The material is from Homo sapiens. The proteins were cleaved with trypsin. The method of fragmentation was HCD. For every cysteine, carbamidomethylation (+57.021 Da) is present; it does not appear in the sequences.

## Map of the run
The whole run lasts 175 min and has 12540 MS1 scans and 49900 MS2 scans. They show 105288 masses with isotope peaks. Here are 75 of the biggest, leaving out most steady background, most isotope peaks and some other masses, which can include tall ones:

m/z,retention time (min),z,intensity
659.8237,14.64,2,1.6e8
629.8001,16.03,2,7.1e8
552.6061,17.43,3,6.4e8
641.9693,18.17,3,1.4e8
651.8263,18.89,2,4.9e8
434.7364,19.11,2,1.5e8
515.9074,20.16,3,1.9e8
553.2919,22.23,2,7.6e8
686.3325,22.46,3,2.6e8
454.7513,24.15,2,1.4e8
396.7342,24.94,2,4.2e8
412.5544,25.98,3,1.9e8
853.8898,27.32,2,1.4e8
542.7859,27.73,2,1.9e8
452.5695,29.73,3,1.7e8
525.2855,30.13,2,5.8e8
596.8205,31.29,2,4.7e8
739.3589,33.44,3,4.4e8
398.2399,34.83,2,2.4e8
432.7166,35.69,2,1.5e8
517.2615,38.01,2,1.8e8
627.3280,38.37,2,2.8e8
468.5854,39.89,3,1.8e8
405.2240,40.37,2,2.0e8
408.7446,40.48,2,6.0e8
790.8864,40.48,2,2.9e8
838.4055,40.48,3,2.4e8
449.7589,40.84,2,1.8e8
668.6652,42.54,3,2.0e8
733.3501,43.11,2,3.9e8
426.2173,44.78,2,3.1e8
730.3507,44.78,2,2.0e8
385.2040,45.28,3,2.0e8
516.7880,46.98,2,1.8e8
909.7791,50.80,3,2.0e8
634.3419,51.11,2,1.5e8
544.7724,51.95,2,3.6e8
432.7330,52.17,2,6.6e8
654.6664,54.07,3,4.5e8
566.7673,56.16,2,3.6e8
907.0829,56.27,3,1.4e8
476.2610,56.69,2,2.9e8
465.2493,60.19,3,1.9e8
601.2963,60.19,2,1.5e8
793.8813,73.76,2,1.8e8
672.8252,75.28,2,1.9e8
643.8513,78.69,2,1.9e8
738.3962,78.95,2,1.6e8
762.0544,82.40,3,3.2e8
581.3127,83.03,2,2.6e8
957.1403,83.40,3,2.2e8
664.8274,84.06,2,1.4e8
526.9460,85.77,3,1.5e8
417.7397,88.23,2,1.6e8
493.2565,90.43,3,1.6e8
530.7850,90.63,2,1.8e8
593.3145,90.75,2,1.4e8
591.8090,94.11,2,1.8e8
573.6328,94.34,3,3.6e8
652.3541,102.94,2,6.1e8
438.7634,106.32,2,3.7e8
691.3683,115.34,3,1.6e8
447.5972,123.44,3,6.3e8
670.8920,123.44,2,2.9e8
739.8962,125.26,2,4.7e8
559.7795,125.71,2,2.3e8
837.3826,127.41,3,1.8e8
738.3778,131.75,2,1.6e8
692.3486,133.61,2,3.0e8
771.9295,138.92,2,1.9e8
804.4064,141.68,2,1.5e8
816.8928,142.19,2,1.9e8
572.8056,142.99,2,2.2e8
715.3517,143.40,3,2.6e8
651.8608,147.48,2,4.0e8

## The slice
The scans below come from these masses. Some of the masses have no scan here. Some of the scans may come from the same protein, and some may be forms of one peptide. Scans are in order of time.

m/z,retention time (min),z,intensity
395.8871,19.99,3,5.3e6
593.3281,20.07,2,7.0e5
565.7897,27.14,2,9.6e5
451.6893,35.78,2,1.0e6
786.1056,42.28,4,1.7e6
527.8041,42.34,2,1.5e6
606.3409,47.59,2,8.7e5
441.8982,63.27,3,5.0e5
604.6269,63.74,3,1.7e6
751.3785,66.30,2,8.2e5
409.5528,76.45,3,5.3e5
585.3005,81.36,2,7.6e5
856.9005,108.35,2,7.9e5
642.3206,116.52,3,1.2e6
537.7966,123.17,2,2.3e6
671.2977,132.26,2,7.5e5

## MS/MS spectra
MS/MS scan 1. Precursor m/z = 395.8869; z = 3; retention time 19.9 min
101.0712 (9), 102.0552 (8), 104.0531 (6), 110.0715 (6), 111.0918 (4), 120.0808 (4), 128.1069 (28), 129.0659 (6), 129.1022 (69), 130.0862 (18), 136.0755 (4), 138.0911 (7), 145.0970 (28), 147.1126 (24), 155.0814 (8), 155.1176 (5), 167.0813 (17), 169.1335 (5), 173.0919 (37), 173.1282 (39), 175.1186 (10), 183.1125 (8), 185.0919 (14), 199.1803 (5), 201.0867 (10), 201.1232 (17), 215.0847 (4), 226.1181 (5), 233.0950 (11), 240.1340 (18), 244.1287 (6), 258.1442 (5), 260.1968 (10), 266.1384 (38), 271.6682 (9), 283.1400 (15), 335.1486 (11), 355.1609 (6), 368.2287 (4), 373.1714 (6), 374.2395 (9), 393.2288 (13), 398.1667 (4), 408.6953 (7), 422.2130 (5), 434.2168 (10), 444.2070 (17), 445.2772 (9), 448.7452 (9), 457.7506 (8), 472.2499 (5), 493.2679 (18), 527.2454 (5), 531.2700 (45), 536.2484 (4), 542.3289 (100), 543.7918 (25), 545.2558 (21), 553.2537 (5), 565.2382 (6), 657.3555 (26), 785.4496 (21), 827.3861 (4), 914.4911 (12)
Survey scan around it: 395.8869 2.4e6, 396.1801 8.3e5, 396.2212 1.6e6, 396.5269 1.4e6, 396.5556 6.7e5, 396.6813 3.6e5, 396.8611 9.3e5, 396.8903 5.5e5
Interpreted peaks:
- imm. E, 102.0552
- a2+, 173.1282
- y1+, 175.1186
- b2-H2O+, 183.1125
- b2+, 201.1232
- b7++, 393.2288
- b8-H2O++, 448.7452
- b8++, 457.7506
- y8++, 493.2679
- y9++, 543.7918
- b7+, 785.4496
- b8+, 914.4911
Best match: VTVDLKEEPR
Estimated probability: 85%
From: Myotubularin-related protein 13 (SBF2, Q86WG5)

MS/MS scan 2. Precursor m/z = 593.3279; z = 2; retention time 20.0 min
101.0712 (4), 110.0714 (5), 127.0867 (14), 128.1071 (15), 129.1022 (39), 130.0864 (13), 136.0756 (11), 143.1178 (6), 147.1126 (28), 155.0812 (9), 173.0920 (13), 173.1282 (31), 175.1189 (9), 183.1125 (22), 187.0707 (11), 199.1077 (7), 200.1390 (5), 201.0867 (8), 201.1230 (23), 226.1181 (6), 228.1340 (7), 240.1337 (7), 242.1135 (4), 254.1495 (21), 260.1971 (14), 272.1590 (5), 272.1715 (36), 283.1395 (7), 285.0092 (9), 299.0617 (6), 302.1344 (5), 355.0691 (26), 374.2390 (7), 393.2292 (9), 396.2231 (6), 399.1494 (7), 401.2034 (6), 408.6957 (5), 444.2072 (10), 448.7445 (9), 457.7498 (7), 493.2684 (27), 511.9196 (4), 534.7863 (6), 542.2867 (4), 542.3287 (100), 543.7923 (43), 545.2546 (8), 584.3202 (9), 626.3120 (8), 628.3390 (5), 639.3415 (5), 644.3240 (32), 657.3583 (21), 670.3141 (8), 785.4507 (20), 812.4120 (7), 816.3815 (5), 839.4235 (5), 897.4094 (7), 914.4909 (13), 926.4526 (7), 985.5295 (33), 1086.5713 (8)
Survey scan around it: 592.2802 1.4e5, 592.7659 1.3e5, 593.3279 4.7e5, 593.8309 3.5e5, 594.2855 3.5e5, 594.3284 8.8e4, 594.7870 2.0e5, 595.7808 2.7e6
The same neutral mass as scan 1, at another charge and at about the same time. Recurring here: scan 1's b2+, b8+, b8++, y1+, y8++ and y9++.
Interpreted peaks:
- a2+, 173.1282
- y1+, 175.1189
- b2-H2O+, 183.1125
- b2+, 201.1230
- y2+, 272.1715
- b8-H2O++, 448.7445
- b8++, 457.7498
- y8++, 493.2684
- y9-H2O++, 534.7863
- y9++, 543.7923
- precursor-H2O++, 584.3202
- b8+, 914.4909
- y8+, 985.5295
- y9+, 1086.5713
Best match: VTVDLKEEPR
Estimated probability: 95%
From: Myotubularin-related protein 13 (SBF2, Q86WG5)

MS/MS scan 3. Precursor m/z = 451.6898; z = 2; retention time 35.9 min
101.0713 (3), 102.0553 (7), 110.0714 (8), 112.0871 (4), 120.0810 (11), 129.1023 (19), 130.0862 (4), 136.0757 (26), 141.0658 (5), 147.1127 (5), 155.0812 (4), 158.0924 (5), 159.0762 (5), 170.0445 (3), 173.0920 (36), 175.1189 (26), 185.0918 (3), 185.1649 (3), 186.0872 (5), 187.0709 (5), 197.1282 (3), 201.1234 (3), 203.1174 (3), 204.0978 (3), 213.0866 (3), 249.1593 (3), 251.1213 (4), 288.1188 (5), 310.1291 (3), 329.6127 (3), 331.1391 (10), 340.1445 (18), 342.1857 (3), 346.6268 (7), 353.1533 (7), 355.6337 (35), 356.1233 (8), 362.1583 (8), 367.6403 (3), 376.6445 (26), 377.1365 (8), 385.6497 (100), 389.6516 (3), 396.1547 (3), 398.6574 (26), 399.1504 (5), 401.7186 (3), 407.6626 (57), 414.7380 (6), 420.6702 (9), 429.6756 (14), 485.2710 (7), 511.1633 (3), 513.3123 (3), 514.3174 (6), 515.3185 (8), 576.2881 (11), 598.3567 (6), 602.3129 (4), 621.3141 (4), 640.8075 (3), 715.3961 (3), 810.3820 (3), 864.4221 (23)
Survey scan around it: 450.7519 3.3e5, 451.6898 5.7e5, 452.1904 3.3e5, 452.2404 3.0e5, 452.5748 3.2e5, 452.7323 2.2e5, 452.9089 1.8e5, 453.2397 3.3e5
Interpreted peaks: none
Best match: unknown

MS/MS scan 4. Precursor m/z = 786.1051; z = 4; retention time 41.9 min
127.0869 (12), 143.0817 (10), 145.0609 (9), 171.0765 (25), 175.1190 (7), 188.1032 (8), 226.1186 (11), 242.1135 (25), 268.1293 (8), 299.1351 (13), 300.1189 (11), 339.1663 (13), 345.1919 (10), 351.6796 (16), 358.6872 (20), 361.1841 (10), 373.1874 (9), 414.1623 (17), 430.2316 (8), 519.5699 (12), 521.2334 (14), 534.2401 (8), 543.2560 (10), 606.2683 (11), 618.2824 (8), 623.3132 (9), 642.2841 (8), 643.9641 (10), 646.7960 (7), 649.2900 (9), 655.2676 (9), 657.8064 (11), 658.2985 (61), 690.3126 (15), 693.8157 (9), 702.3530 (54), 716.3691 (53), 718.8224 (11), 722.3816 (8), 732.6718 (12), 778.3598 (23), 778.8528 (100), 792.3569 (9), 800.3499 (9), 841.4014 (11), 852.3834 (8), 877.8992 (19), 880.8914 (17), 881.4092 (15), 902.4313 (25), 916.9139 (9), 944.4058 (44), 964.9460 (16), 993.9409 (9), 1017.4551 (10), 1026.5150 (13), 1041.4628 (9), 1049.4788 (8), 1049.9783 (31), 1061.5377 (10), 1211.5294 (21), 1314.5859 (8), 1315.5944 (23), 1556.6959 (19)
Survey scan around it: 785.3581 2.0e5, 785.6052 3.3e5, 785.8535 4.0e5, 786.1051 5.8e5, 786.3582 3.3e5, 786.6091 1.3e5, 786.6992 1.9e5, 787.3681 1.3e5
Interpreted peaks: none
Best match: no peptide assigned

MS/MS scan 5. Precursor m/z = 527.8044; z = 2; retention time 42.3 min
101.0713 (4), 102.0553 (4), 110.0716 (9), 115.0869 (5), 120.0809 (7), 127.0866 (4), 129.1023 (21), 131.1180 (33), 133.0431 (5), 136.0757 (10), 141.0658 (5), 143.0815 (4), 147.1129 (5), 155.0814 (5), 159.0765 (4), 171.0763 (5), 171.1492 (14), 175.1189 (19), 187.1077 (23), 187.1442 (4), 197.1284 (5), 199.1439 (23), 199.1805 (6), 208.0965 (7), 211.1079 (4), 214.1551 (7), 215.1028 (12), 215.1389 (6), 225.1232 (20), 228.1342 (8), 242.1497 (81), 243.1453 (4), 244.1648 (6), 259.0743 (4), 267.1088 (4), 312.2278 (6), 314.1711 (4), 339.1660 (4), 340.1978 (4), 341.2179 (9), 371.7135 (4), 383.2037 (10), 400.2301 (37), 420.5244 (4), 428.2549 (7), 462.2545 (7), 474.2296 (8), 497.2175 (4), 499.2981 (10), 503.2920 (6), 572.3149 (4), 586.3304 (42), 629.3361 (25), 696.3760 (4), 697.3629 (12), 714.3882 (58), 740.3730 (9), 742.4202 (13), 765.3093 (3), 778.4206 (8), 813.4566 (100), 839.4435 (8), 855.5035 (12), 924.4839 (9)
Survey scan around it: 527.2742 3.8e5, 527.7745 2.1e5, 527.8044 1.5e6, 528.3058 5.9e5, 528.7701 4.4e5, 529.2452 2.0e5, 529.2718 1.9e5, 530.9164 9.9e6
Interpreted peaks:
- imm. Q, 101.0713
- y1+, 175.1189
- SV internal, 187.1077
- VP internal, 197.1284
- a2+, 214.1551
- b2-NH3+, 225.1232
- QV internal, 228.1342
- b2+, 242.1497
- b3+, 341.2179
- y4-NH3+, 383.2037
- y4+, 400.2301
- y9-H2O++, 462.2545
- y5+, 499.2981
- y6+, 586.3304
- y7-H2O+, 696.3760
- y7-NH3+, 697.3629
- y7+, 714.3882
- y8+, 813.4566
- y9-NH3+, 924.4839
Best match: LQVQSVPAGR
Estimated probability: 99%
From: Dynamin-1 (DNM1, Q05193)

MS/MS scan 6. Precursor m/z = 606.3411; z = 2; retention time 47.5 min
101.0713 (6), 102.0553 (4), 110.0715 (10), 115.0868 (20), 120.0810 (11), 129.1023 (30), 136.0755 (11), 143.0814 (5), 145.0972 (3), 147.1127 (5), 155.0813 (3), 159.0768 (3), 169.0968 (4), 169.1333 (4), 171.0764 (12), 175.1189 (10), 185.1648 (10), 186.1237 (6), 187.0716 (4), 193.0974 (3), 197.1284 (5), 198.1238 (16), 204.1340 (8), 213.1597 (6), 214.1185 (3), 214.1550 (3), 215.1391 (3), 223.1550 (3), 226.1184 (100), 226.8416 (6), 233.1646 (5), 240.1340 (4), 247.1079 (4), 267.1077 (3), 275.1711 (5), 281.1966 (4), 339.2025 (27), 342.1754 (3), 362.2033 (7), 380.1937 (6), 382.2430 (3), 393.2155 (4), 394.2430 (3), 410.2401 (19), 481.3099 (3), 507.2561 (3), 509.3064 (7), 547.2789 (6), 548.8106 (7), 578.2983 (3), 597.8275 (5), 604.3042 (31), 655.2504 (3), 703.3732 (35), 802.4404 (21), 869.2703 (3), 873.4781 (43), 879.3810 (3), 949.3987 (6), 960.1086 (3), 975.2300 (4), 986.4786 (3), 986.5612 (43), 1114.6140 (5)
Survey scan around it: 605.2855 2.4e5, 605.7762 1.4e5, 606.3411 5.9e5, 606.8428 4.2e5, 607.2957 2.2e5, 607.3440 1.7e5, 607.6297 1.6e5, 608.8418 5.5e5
Interpreted peaks:
- imm. Q, 101.0713
- y1-H2O+, 129.1023
- y1+, 147.1127
- SA internal, 159.0768
- y2-H2O+, 186.1237
- a2+, 198.1238
- y2+, 204.1340
- VGG internal, 214.1185
- b2+, 226.1184
- y3+, 275.1711
- b3+, 339.2025
- VGGQ internal, 342.1754
- y4+, 362.2033
- a4+, 382.2430
- b4-NH3+, 393.2155
- b4+, 410.2401
- a5+, 481.3099
- b5+, 509.3064
- y6+, 547.2789
- y12-H2O++, 548.8106
- precursor-NH3++, 597.8275
- y7+, 604.3042
- y8+, 703.3732
- y9+, 802.4404
- y10+, 873.4781
- y11+, 986.5612
- y12+, 1114.6140
Best match: PQIAVVGGQSAGK
Estimated probability: 99%
From: Dynamin-1 (DNM1, Q05193) (or a close relative)

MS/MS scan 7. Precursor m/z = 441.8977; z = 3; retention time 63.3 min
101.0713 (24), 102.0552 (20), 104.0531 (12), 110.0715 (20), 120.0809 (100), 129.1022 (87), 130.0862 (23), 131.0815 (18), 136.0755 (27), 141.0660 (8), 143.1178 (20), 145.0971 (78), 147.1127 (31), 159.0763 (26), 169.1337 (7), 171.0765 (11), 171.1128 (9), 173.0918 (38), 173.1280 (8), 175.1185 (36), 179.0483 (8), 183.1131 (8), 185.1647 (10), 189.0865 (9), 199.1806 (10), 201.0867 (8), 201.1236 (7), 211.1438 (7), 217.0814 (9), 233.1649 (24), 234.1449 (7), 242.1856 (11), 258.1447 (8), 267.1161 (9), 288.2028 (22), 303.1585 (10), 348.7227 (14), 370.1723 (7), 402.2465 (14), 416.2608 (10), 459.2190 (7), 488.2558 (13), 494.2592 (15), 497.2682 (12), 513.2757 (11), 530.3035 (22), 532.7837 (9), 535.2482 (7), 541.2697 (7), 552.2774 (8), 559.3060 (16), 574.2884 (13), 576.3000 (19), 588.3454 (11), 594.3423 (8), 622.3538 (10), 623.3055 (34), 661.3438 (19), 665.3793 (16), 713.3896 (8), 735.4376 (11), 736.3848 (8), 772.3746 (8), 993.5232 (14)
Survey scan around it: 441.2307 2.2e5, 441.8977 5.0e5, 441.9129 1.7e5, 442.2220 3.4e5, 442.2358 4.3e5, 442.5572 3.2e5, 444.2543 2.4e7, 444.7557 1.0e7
Interpreted peaks:
- imm. E, 102.0552
- imm. F, 120.0809
- y1-H2O+, 129.1022
- y1-NH3+, 130.0862
- a2+, 145.0971
- y1+, 147.1127
- b2+, 173.0918
- y2-H2O+, 258.1447
- y8-H2O++, 488.2558
- y4+, 494.2592
- y8++, 497.2682
- y9++, 532.7837
- y10++, 576.3000
- y5+, 622.3538
- y6+, 735.4376
- y8+, 993.5232
Best match: TASAEEIKAFEK
Estimated probability: 99%
From: Phospholipase A-2-activating protein (PLAA, Q9Y263)

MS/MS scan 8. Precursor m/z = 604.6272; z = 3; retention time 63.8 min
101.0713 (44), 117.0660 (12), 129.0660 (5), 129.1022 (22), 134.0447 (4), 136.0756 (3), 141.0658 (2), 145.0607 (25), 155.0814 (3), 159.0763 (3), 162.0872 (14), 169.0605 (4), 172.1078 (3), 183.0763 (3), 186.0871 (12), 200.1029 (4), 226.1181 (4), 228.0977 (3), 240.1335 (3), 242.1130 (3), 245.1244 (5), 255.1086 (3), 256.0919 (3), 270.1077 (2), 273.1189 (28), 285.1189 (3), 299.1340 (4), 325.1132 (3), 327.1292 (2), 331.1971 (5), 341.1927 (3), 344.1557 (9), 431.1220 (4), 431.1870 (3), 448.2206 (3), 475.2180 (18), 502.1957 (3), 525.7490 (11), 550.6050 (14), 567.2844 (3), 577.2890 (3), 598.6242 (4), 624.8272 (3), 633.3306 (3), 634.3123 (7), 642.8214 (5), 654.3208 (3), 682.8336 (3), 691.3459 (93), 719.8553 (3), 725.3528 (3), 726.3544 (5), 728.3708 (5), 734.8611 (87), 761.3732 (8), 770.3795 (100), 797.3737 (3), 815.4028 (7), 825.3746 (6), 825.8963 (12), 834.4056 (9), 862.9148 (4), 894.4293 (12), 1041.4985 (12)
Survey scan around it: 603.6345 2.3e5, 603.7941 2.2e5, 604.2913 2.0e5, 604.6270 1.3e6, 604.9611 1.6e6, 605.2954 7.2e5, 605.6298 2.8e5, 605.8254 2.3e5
Interpreted peaks:
- imm. Q, 101.0713
- a2+, 117.0660
- y1+, 134.0447
- AS-H2O internal, 141.0658
- b2+, 145.0607
- AS internal, 159.0763
- QA-CO internal, 172.1078
- GQ internal, 186.0871
- QA internal, 200.1029
- a3+, 245.1244
- b3-H2O+, 255.1086
- b3-NH3+, 256.0919
- b3+, 273.1189
- b4-NH3+, 327.1292
- PSR internal, 341.1927
- b4+, 344.1557
- b5+, 431.1870
- y4+, 475.2180
- PSRPE internal, 567.2844
- precursor-H2O+++, 598.6242
- y11++, 642.8214
- PSRPES internal, 654.3208
- y12-NH3++, 682.8336
- y12++, 691.3459
- y13-NH3++, 726.3544
- y6+, 728.3708
- y13++, 734.8611
- y14-H2O++, 761.3732
- y14++, 770.3795
- y7+, 815.4028
- y15-NH3++, 825.8963
- y15++, 834.4056
- y16++, 862.9148
- y9+, 1041.4985
Best match: SGQASPSRPESPRPPFD
Estimated probability: 99%
From: Dynamin-1 (DNM1, Q05193)

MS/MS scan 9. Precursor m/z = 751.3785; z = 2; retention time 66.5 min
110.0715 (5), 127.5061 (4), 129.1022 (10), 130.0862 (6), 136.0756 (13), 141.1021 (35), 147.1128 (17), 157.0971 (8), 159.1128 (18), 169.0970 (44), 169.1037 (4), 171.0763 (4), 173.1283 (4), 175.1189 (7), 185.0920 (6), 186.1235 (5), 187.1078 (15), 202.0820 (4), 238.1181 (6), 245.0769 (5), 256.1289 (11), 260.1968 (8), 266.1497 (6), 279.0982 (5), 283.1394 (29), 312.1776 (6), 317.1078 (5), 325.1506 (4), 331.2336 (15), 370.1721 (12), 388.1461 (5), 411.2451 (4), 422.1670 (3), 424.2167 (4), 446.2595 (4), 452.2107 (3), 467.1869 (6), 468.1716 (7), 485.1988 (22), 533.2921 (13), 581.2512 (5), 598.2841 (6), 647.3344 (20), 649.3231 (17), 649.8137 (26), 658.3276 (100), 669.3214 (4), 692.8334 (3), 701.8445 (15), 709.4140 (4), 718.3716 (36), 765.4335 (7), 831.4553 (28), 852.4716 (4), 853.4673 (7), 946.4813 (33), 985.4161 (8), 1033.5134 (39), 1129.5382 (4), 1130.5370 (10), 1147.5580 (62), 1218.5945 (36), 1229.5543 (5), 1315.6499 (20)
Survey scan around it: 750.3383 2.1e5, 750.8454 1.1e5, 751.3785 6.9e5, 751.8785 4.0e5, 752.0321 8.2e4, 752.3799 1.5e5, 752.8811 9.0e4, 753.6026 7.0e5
Interpreted peaks:
- y1-H2O+, 129.1022
- y1-NH3+, 130.0862
- y1+, 147.1128
- SP-CO internal, 157.0971
- a2+, 159.1128
- b2-H2O+, 169.0970
- SP internal, 185.0920
- b2+, 187.1078
- NS internal, 202.0820
- SPA-H2O internal, 238.1181
- SPA internal, 256.1289
- y2+, 260.1968
- b3-H2O+, 266.1497
- PAN internal, 283.1394
- NSD internal, 317.1078
- y3+, 331.2336
- SPAN internal, 370.1721
- ANSD internal, 388.1461
- y4+, 446.2595
- b5-NH3+, 452.2107
- PANSD internal, 485.1988
- y5+, 533.2921
- PANSDL internal, 598.2841
- y6+, 647.3344
- y13-H2O++, 649.3231
- y13-NH3++, 649.8137
- y13++, 658.3276
- y14-H2O++, 692.8334
- y14++, 701.8445
- y7+, 718.3716
- y8+, 831.4553
- y9+, 946.4813
- y10+, 1033.5134
- y11-H2O+, 1129.5382
- y11-NH3+, 1130.5370
- y11+, 1147.5580
- y12+, 1218.5945
- y13+, 1315.6499
Best match: VSPANSDLANSDALK
Estimated probability: 99%
From: Dynamin-1 (DNM1, Q05193)

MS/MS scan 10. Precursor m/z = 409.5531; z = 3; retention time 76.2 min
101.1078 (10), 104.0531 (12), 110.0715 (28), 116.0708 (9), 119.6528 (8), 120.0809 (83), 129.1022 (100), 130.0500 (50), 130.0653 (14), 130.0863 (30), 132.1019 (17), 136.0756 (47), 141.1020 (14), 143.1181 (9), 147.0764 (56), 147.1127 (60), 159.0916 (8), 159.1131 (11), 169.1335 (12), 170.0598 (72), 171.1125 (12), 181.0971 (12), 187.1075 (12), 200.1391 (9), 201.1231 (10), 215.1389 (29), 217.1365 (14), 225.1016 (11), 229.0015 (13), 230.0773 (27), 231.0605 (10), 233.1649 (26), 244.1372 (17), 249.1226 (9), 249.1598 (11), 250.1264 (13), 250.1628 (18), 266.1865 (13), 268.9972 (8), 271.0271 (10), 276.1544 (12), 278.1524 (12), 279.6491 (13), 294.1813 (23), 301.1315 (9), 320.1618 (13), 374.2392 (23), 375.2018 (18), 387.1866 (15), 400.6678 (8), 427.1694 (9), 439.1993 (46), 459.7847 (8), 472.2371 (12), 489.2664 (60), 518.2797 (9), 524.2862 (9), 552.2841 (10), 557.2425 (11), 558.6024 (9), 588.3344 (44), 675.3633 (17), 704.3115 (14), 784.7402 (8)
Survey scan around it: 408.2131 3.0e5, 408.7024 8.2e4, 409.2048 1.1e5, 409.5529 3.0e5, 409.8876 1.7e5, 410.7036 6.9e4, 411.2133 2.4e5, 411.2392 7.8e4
Interpreted peaks:
- a1+, 101.1078
- imm. M, 104.0531
- y1-H2O+, 129.1022
- y1-NH3+, 130.0863
- imm. Y, 136.0756
- y1+, 147.1127
- b5++, 320.1618
- y3+, 374.2392
- b3-CH4SO+, 375.2018
- b3+, 439.1993
- y4-NH3+, 472.2371
- y4+, 489.2664
- a4+, 524.2862
- b4+, 552.2841
- y5+, 588.3344
- y6+, 675.3633
Best match: KYM[Oxidation]LSVDNLK
Estimated probability: 99%
From: Dynamin-1 (DNM1, Q05193)

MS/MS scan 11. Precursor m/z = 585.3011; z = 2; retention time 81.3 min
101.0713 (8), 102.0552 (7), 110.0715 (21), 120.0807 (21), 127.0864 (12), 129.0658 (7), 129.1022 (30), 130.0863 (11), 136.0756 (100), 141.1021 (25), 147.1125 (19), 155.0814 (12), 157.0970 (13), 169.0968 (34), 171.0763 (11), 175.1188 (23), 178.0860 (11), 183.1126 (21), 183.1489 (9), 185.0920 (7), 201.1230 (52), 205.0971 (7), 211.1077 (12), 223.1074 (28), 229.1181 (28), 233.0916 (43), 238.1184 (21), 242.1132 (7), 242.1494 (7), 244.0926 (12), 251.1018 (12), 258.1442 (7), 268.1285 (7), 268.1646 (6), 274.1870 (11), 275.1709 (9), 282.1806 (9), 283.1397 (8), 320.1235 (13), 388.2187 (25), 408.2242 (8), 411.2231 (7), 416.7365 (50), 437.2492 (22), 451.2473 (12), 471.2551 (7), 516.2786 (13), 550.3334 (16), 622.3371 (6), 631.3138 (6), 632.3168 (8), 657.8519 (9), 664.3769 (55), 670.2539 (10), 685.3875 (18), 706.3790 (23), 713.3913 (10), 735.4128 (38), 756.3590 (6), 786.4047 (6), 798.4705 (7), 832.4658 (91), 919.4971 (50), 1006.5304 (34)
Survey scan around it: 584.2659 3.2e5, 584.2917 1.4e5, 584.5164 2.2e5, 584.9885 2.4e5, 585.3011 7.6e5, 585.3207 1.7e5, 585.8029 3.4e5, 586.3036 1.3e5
Interpreted peaks:
- imm. Y, 136.0756
- PA-CO internal, 141.1021
- SP-CO internal, 157.0970
- PA internal, 169.0968
- y1+, 175.1188
- SP internal, 185.0920
- a2+, 223.1074
- b2-H2O+, 233.0916
- b2+, 251.1018
- y2+, 274.1870
- PAN internal, 283.1397
- b3-H2O+, 320.1235
- y7-NH3++, 408.2242
- y7++, 416.7365
- y3+, 437.2492
- y8-H2O++, 451.2473
- y4+, 550.3334
- y5+, 664.3769
- y6+, 735.4128
- y7+, 832.4658
- y8+, 919.4971
- y9+, 1006.5304
Best match: YSSPANLYVR
Estimated probability: 99%
From: Receptor-type tyrosine-protein phosphatase S (PTPRS, Q13332)

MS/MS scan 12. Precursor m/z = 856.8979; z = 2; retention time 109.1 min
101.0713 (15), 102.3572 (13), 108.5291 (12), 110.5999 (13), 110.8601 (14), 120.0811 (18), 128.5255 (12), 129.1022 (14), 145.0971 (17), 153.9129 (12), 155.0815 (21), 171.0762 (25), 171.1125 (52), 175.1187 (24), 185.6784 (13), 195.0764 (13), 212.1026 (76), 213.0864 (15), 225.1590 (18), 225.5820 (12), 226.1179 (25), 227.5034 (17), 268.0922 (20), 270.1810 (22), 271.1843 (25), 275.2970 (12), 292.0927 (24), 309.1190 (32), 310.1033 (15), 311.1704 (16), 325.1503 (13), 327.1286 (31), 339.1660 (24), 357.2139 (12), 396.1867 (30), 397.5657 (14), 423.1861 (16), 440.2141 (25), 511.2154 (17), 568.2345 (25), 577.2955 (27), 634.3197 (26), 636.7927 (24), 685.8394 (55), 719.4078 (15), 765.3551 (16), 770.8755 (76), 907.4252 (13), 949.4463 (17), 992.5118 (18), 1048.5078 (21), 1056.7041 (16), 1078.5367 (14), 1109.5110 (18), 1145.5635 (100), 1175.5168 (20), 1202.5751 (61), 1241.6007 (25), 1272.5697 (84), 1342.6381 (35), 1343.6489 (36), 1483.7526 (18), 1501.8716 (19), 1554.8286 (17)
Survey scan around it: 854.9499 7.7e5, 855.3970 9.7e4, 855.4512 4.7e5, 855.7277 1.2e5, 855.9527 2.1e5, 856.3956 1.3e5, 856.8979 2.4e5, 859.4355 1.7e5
Interpreted peaks:
- y1-H2O+, 129.1022
- b2-NH3+, 195.0764
- b2+, 212.1026
- b3-H2O+, 309.1190
- b3-NH3+, 310.1033
- b3+, 327.1286
- b4-NH3+, 423.1861
- b4+, 440.2141
- b6+, 634.3197
- y11++, 636.7927
- y10+, 1175.5168
- y11+, 1272.5697
Best match: NPDLPPEELEDGVCK selected as M+1
Estimated probability: 90%
From: Diacylglycerol kinase iota (DGKI, O75912)

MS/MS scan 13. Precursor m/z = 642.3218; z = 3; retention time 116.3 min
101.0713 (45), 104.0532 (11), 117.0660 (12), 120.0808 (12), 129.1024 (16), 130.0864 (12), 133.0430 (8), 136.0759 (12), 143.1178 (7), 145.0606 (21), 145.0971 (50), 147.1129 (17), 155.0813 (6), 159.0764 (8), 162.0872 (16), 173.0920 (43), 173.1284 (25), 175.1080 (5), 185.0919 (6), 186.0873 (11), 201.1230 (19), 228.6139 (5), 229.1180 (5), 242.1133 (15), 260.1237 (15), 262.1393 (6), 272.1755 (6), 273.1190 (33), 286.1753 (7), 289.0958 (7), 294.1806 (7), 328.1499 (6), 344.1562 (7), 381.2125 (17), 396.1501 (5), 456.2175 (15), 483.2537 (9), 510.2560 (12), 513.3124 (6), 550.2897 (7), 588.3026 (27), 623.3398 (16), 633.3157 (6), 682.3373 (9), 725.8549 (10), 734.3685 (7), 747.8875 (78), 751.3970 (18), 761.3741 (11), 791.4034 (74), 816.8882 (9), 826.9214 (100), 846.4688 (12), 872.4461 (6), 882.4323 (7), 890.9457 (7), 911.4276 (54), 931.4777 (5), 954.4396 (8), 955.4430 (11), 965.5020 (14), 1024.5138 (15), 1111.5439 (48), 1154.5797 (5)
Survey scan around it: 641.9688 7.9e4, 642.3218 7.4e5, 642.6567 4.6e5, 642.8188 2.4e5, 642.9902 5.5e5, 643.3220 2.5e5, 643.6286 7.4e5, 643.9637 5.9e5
Relative to scan 8, the neutral mass is about 113.08 Da heavier. Shared peaks include scan 8's b2+, b3+ and b4+. Shifted by that mass, divided by the ion's charge: that scan's y4+ to 588.3026 (y5+ here), y9+ to 1154.5797 (y10+ here), y12++ to 747.8875 (y13++ here), y13++ to 791.4034 (y14++ here), y14++ to 826.9214 (y15++ here).
Interpreted peaks:
- imm. Q, 101.0713
- a2+, 117.0660
- imm. F, 120.0808
- b2+, 145.0606
- y2-H2O+, 229.1180
- b3+, 273.1190
- b4+, 344.1562
- y5+, 588.3026
- y13++, 747.8875
- y14++, 791.4034
- y15++, 826.9214
- y16-NH3++, 882.4323
- y16++, 890.9457
- y10+, 1154.5797
Best match: SGQASPSRPESPRPPFDL
Estimated probability: 90%
From: Dynamin-1 (DNM1, Q05193)

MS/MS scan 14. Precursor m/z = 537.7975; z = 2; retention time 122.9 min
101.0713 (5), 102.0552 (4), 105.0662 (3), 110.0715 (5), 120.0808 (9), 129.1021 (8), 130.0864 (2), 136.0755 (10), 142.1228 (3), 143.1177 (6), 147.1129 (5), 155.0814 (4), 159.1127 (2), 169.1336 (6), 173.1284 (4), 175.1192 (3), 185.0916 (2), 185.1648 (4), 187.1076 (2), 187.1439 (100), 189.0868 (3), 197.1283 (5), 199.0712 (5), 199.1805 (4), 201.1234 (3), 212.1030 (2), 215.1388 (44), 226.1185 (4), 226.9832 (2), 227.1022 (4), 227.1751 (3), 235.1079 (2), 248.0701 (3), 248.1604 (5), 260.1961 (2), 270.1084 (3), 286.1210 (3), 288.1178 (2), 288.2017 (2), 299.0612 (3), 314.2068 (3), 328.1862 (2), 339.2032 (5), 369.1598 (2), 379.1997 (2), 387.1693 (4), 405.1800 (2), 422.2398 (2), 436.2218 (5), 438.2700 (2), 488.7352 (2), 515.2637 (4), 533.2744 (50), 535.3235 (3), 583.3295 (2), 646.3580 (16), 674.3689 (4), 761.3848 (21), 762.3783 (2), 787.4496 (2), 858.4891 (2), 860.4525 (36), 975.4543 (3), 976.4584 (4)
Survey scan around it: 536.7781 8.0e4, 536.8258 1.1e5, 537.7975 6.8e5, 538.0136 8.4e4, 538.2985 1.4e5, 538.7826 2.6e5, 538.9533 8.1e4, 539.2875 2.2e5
Interpreted peaks:
- y1-H2O+, 129.1021
- y1-NH3+, 130.0864
- y1+, 147.1129
- PG internal, 155.0814
- a2+, 187.1439
- b2-H2O+, 197.1283
- b2+, 215.1388
- y2+, 248.1604
- PGM internal, 286.1210
- b3+, 314.2068
- LVD internal, 328.1862
- y3+, 379.1997
- PGMT internal, 387.1693
- y4+, 436.2218
- y5-H2O+, 515.2637
- y5+, 533.2744
- y6+, 646.3580
- y7+, 761.3848
- y8+, 860.4525
Best match: TLVDLPGMTK
Estimated probability: 99%
From: Dynamin-1 (DNM1, Q05193) (or a close relative)

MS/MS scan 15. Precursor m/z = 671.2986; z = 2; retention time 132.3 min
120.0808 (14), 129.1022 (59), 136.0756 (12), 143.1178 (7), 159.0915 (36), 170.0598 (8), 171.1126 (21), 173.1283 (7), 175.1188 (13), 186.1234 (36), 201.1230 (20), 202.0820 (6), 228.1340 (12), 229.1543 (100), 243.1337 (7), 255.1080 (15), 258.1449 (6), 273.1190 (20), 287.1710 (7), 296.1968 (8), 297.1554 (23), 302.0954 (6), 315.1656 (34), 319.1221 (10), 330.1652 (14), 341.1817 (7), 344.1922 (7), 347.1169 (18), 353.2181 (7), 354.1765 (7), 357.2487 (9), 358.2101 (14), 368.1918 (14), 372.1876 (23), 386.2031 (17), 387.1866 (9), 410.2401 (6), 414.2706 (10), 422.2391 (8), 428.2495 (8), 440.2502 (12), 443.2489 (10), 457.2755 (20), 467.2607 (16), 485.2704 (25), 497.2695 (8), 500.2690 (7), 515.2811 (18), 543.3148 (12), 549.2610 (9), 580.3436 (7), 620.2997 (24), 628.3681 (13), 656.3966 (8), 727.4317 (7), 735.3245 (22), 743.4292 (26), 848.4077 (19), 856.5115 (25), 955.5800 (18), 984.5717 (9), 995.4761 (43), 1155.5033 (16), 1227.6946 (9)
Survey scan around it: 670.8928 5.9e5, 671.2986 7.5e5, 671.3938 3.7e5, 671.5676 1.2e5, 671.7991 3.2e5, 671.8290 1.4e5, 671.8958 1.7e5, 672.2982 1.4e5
Interpreted peaks:
- imm. F, 120.0808
- imm. W, 159.0915
- y1+, 175.1188
- y2-NH3+, 273.1190
- a2+, 319.1221
- b2+, 347.1169
- y5+, 549.2610
- y6+, 620.2997
- y7+, 735.3245
- y8+, 848.4077
- y9+, 995.4761
- y10+, 1155.5033
Best match: WCFLDATSADR
Estimated probability: 99%
From: Diacylglycerol kinase iota (DGKI, O75912)
Likely co-fragmented peptide: LGGSAVISLEGKPL, 2+, precursor 670.89. Ions: b2+ 171.1126, b3+ 228.1340, y2+ 229.1543, b4+ 315.1656, y3+ 357.2487, b5+ 386.2031, y4+ 414.2706, b6+ 485.2704, y5+ 543.3148, y6+ 656.3966, y7+ 743.4292, y8+ 856.5115, y9+ 955.5800, y13+ 1227.6946

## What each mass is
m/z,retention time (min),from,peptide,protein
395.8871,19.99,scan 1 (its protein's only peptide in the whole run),VTVDLKEEPR,SBF2 (rests on one peptide)
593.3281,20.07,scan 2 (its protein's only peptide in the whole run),VTVDLKEEPR,SBF2 (rests on one peptide)
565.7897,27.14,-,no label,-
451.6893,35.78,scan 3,no label,-
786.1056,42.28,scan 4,no label,-
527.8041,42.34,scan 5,LQVQSVPAGR,DNM1
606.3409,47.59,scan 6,PQIAVVGGQSAGK,DNM1 (or a close relative)
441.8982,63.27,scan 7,TASAEEIKAFEK,PLAA
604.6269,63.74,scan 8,SGQASPSRPESPRPPFD,DNM1
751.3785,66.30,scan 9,VSPANSDLANSDALK,DNM1
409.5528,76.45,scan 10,KYM[Oxidation]LSVDNLK,DNM1
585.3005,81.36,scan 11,YSSPANLYVR,PTPRS
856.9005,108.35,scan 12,NPDLPPEELEDGVCK selected as M+1,DGKI
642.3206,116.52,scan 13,SGQASPSRPESPRPPFDL,DNM1
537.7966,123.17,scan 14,TLVDLPGMTK,DNM1 (or a close relative)
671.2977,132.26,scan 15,WCFLDATSADR,DGKI

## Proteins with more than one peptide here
- Scans 5, 6, 8, 9, 10, 13 and 14: 7 peptides of Dynamin-1 (DNM1, Q05193). These scans cover residues 32-44, 133-142, 174-188, 562-571, 763-772 and 847-864 of its 864 residues. 2 of the peptides could also come from a close relative.
- Scans 12 and 15: 2 peptides of Diacylglycerol kinase iota (DGKI, O75912). These scans cover residues 507-521 and 810-820 of its 1057 residues.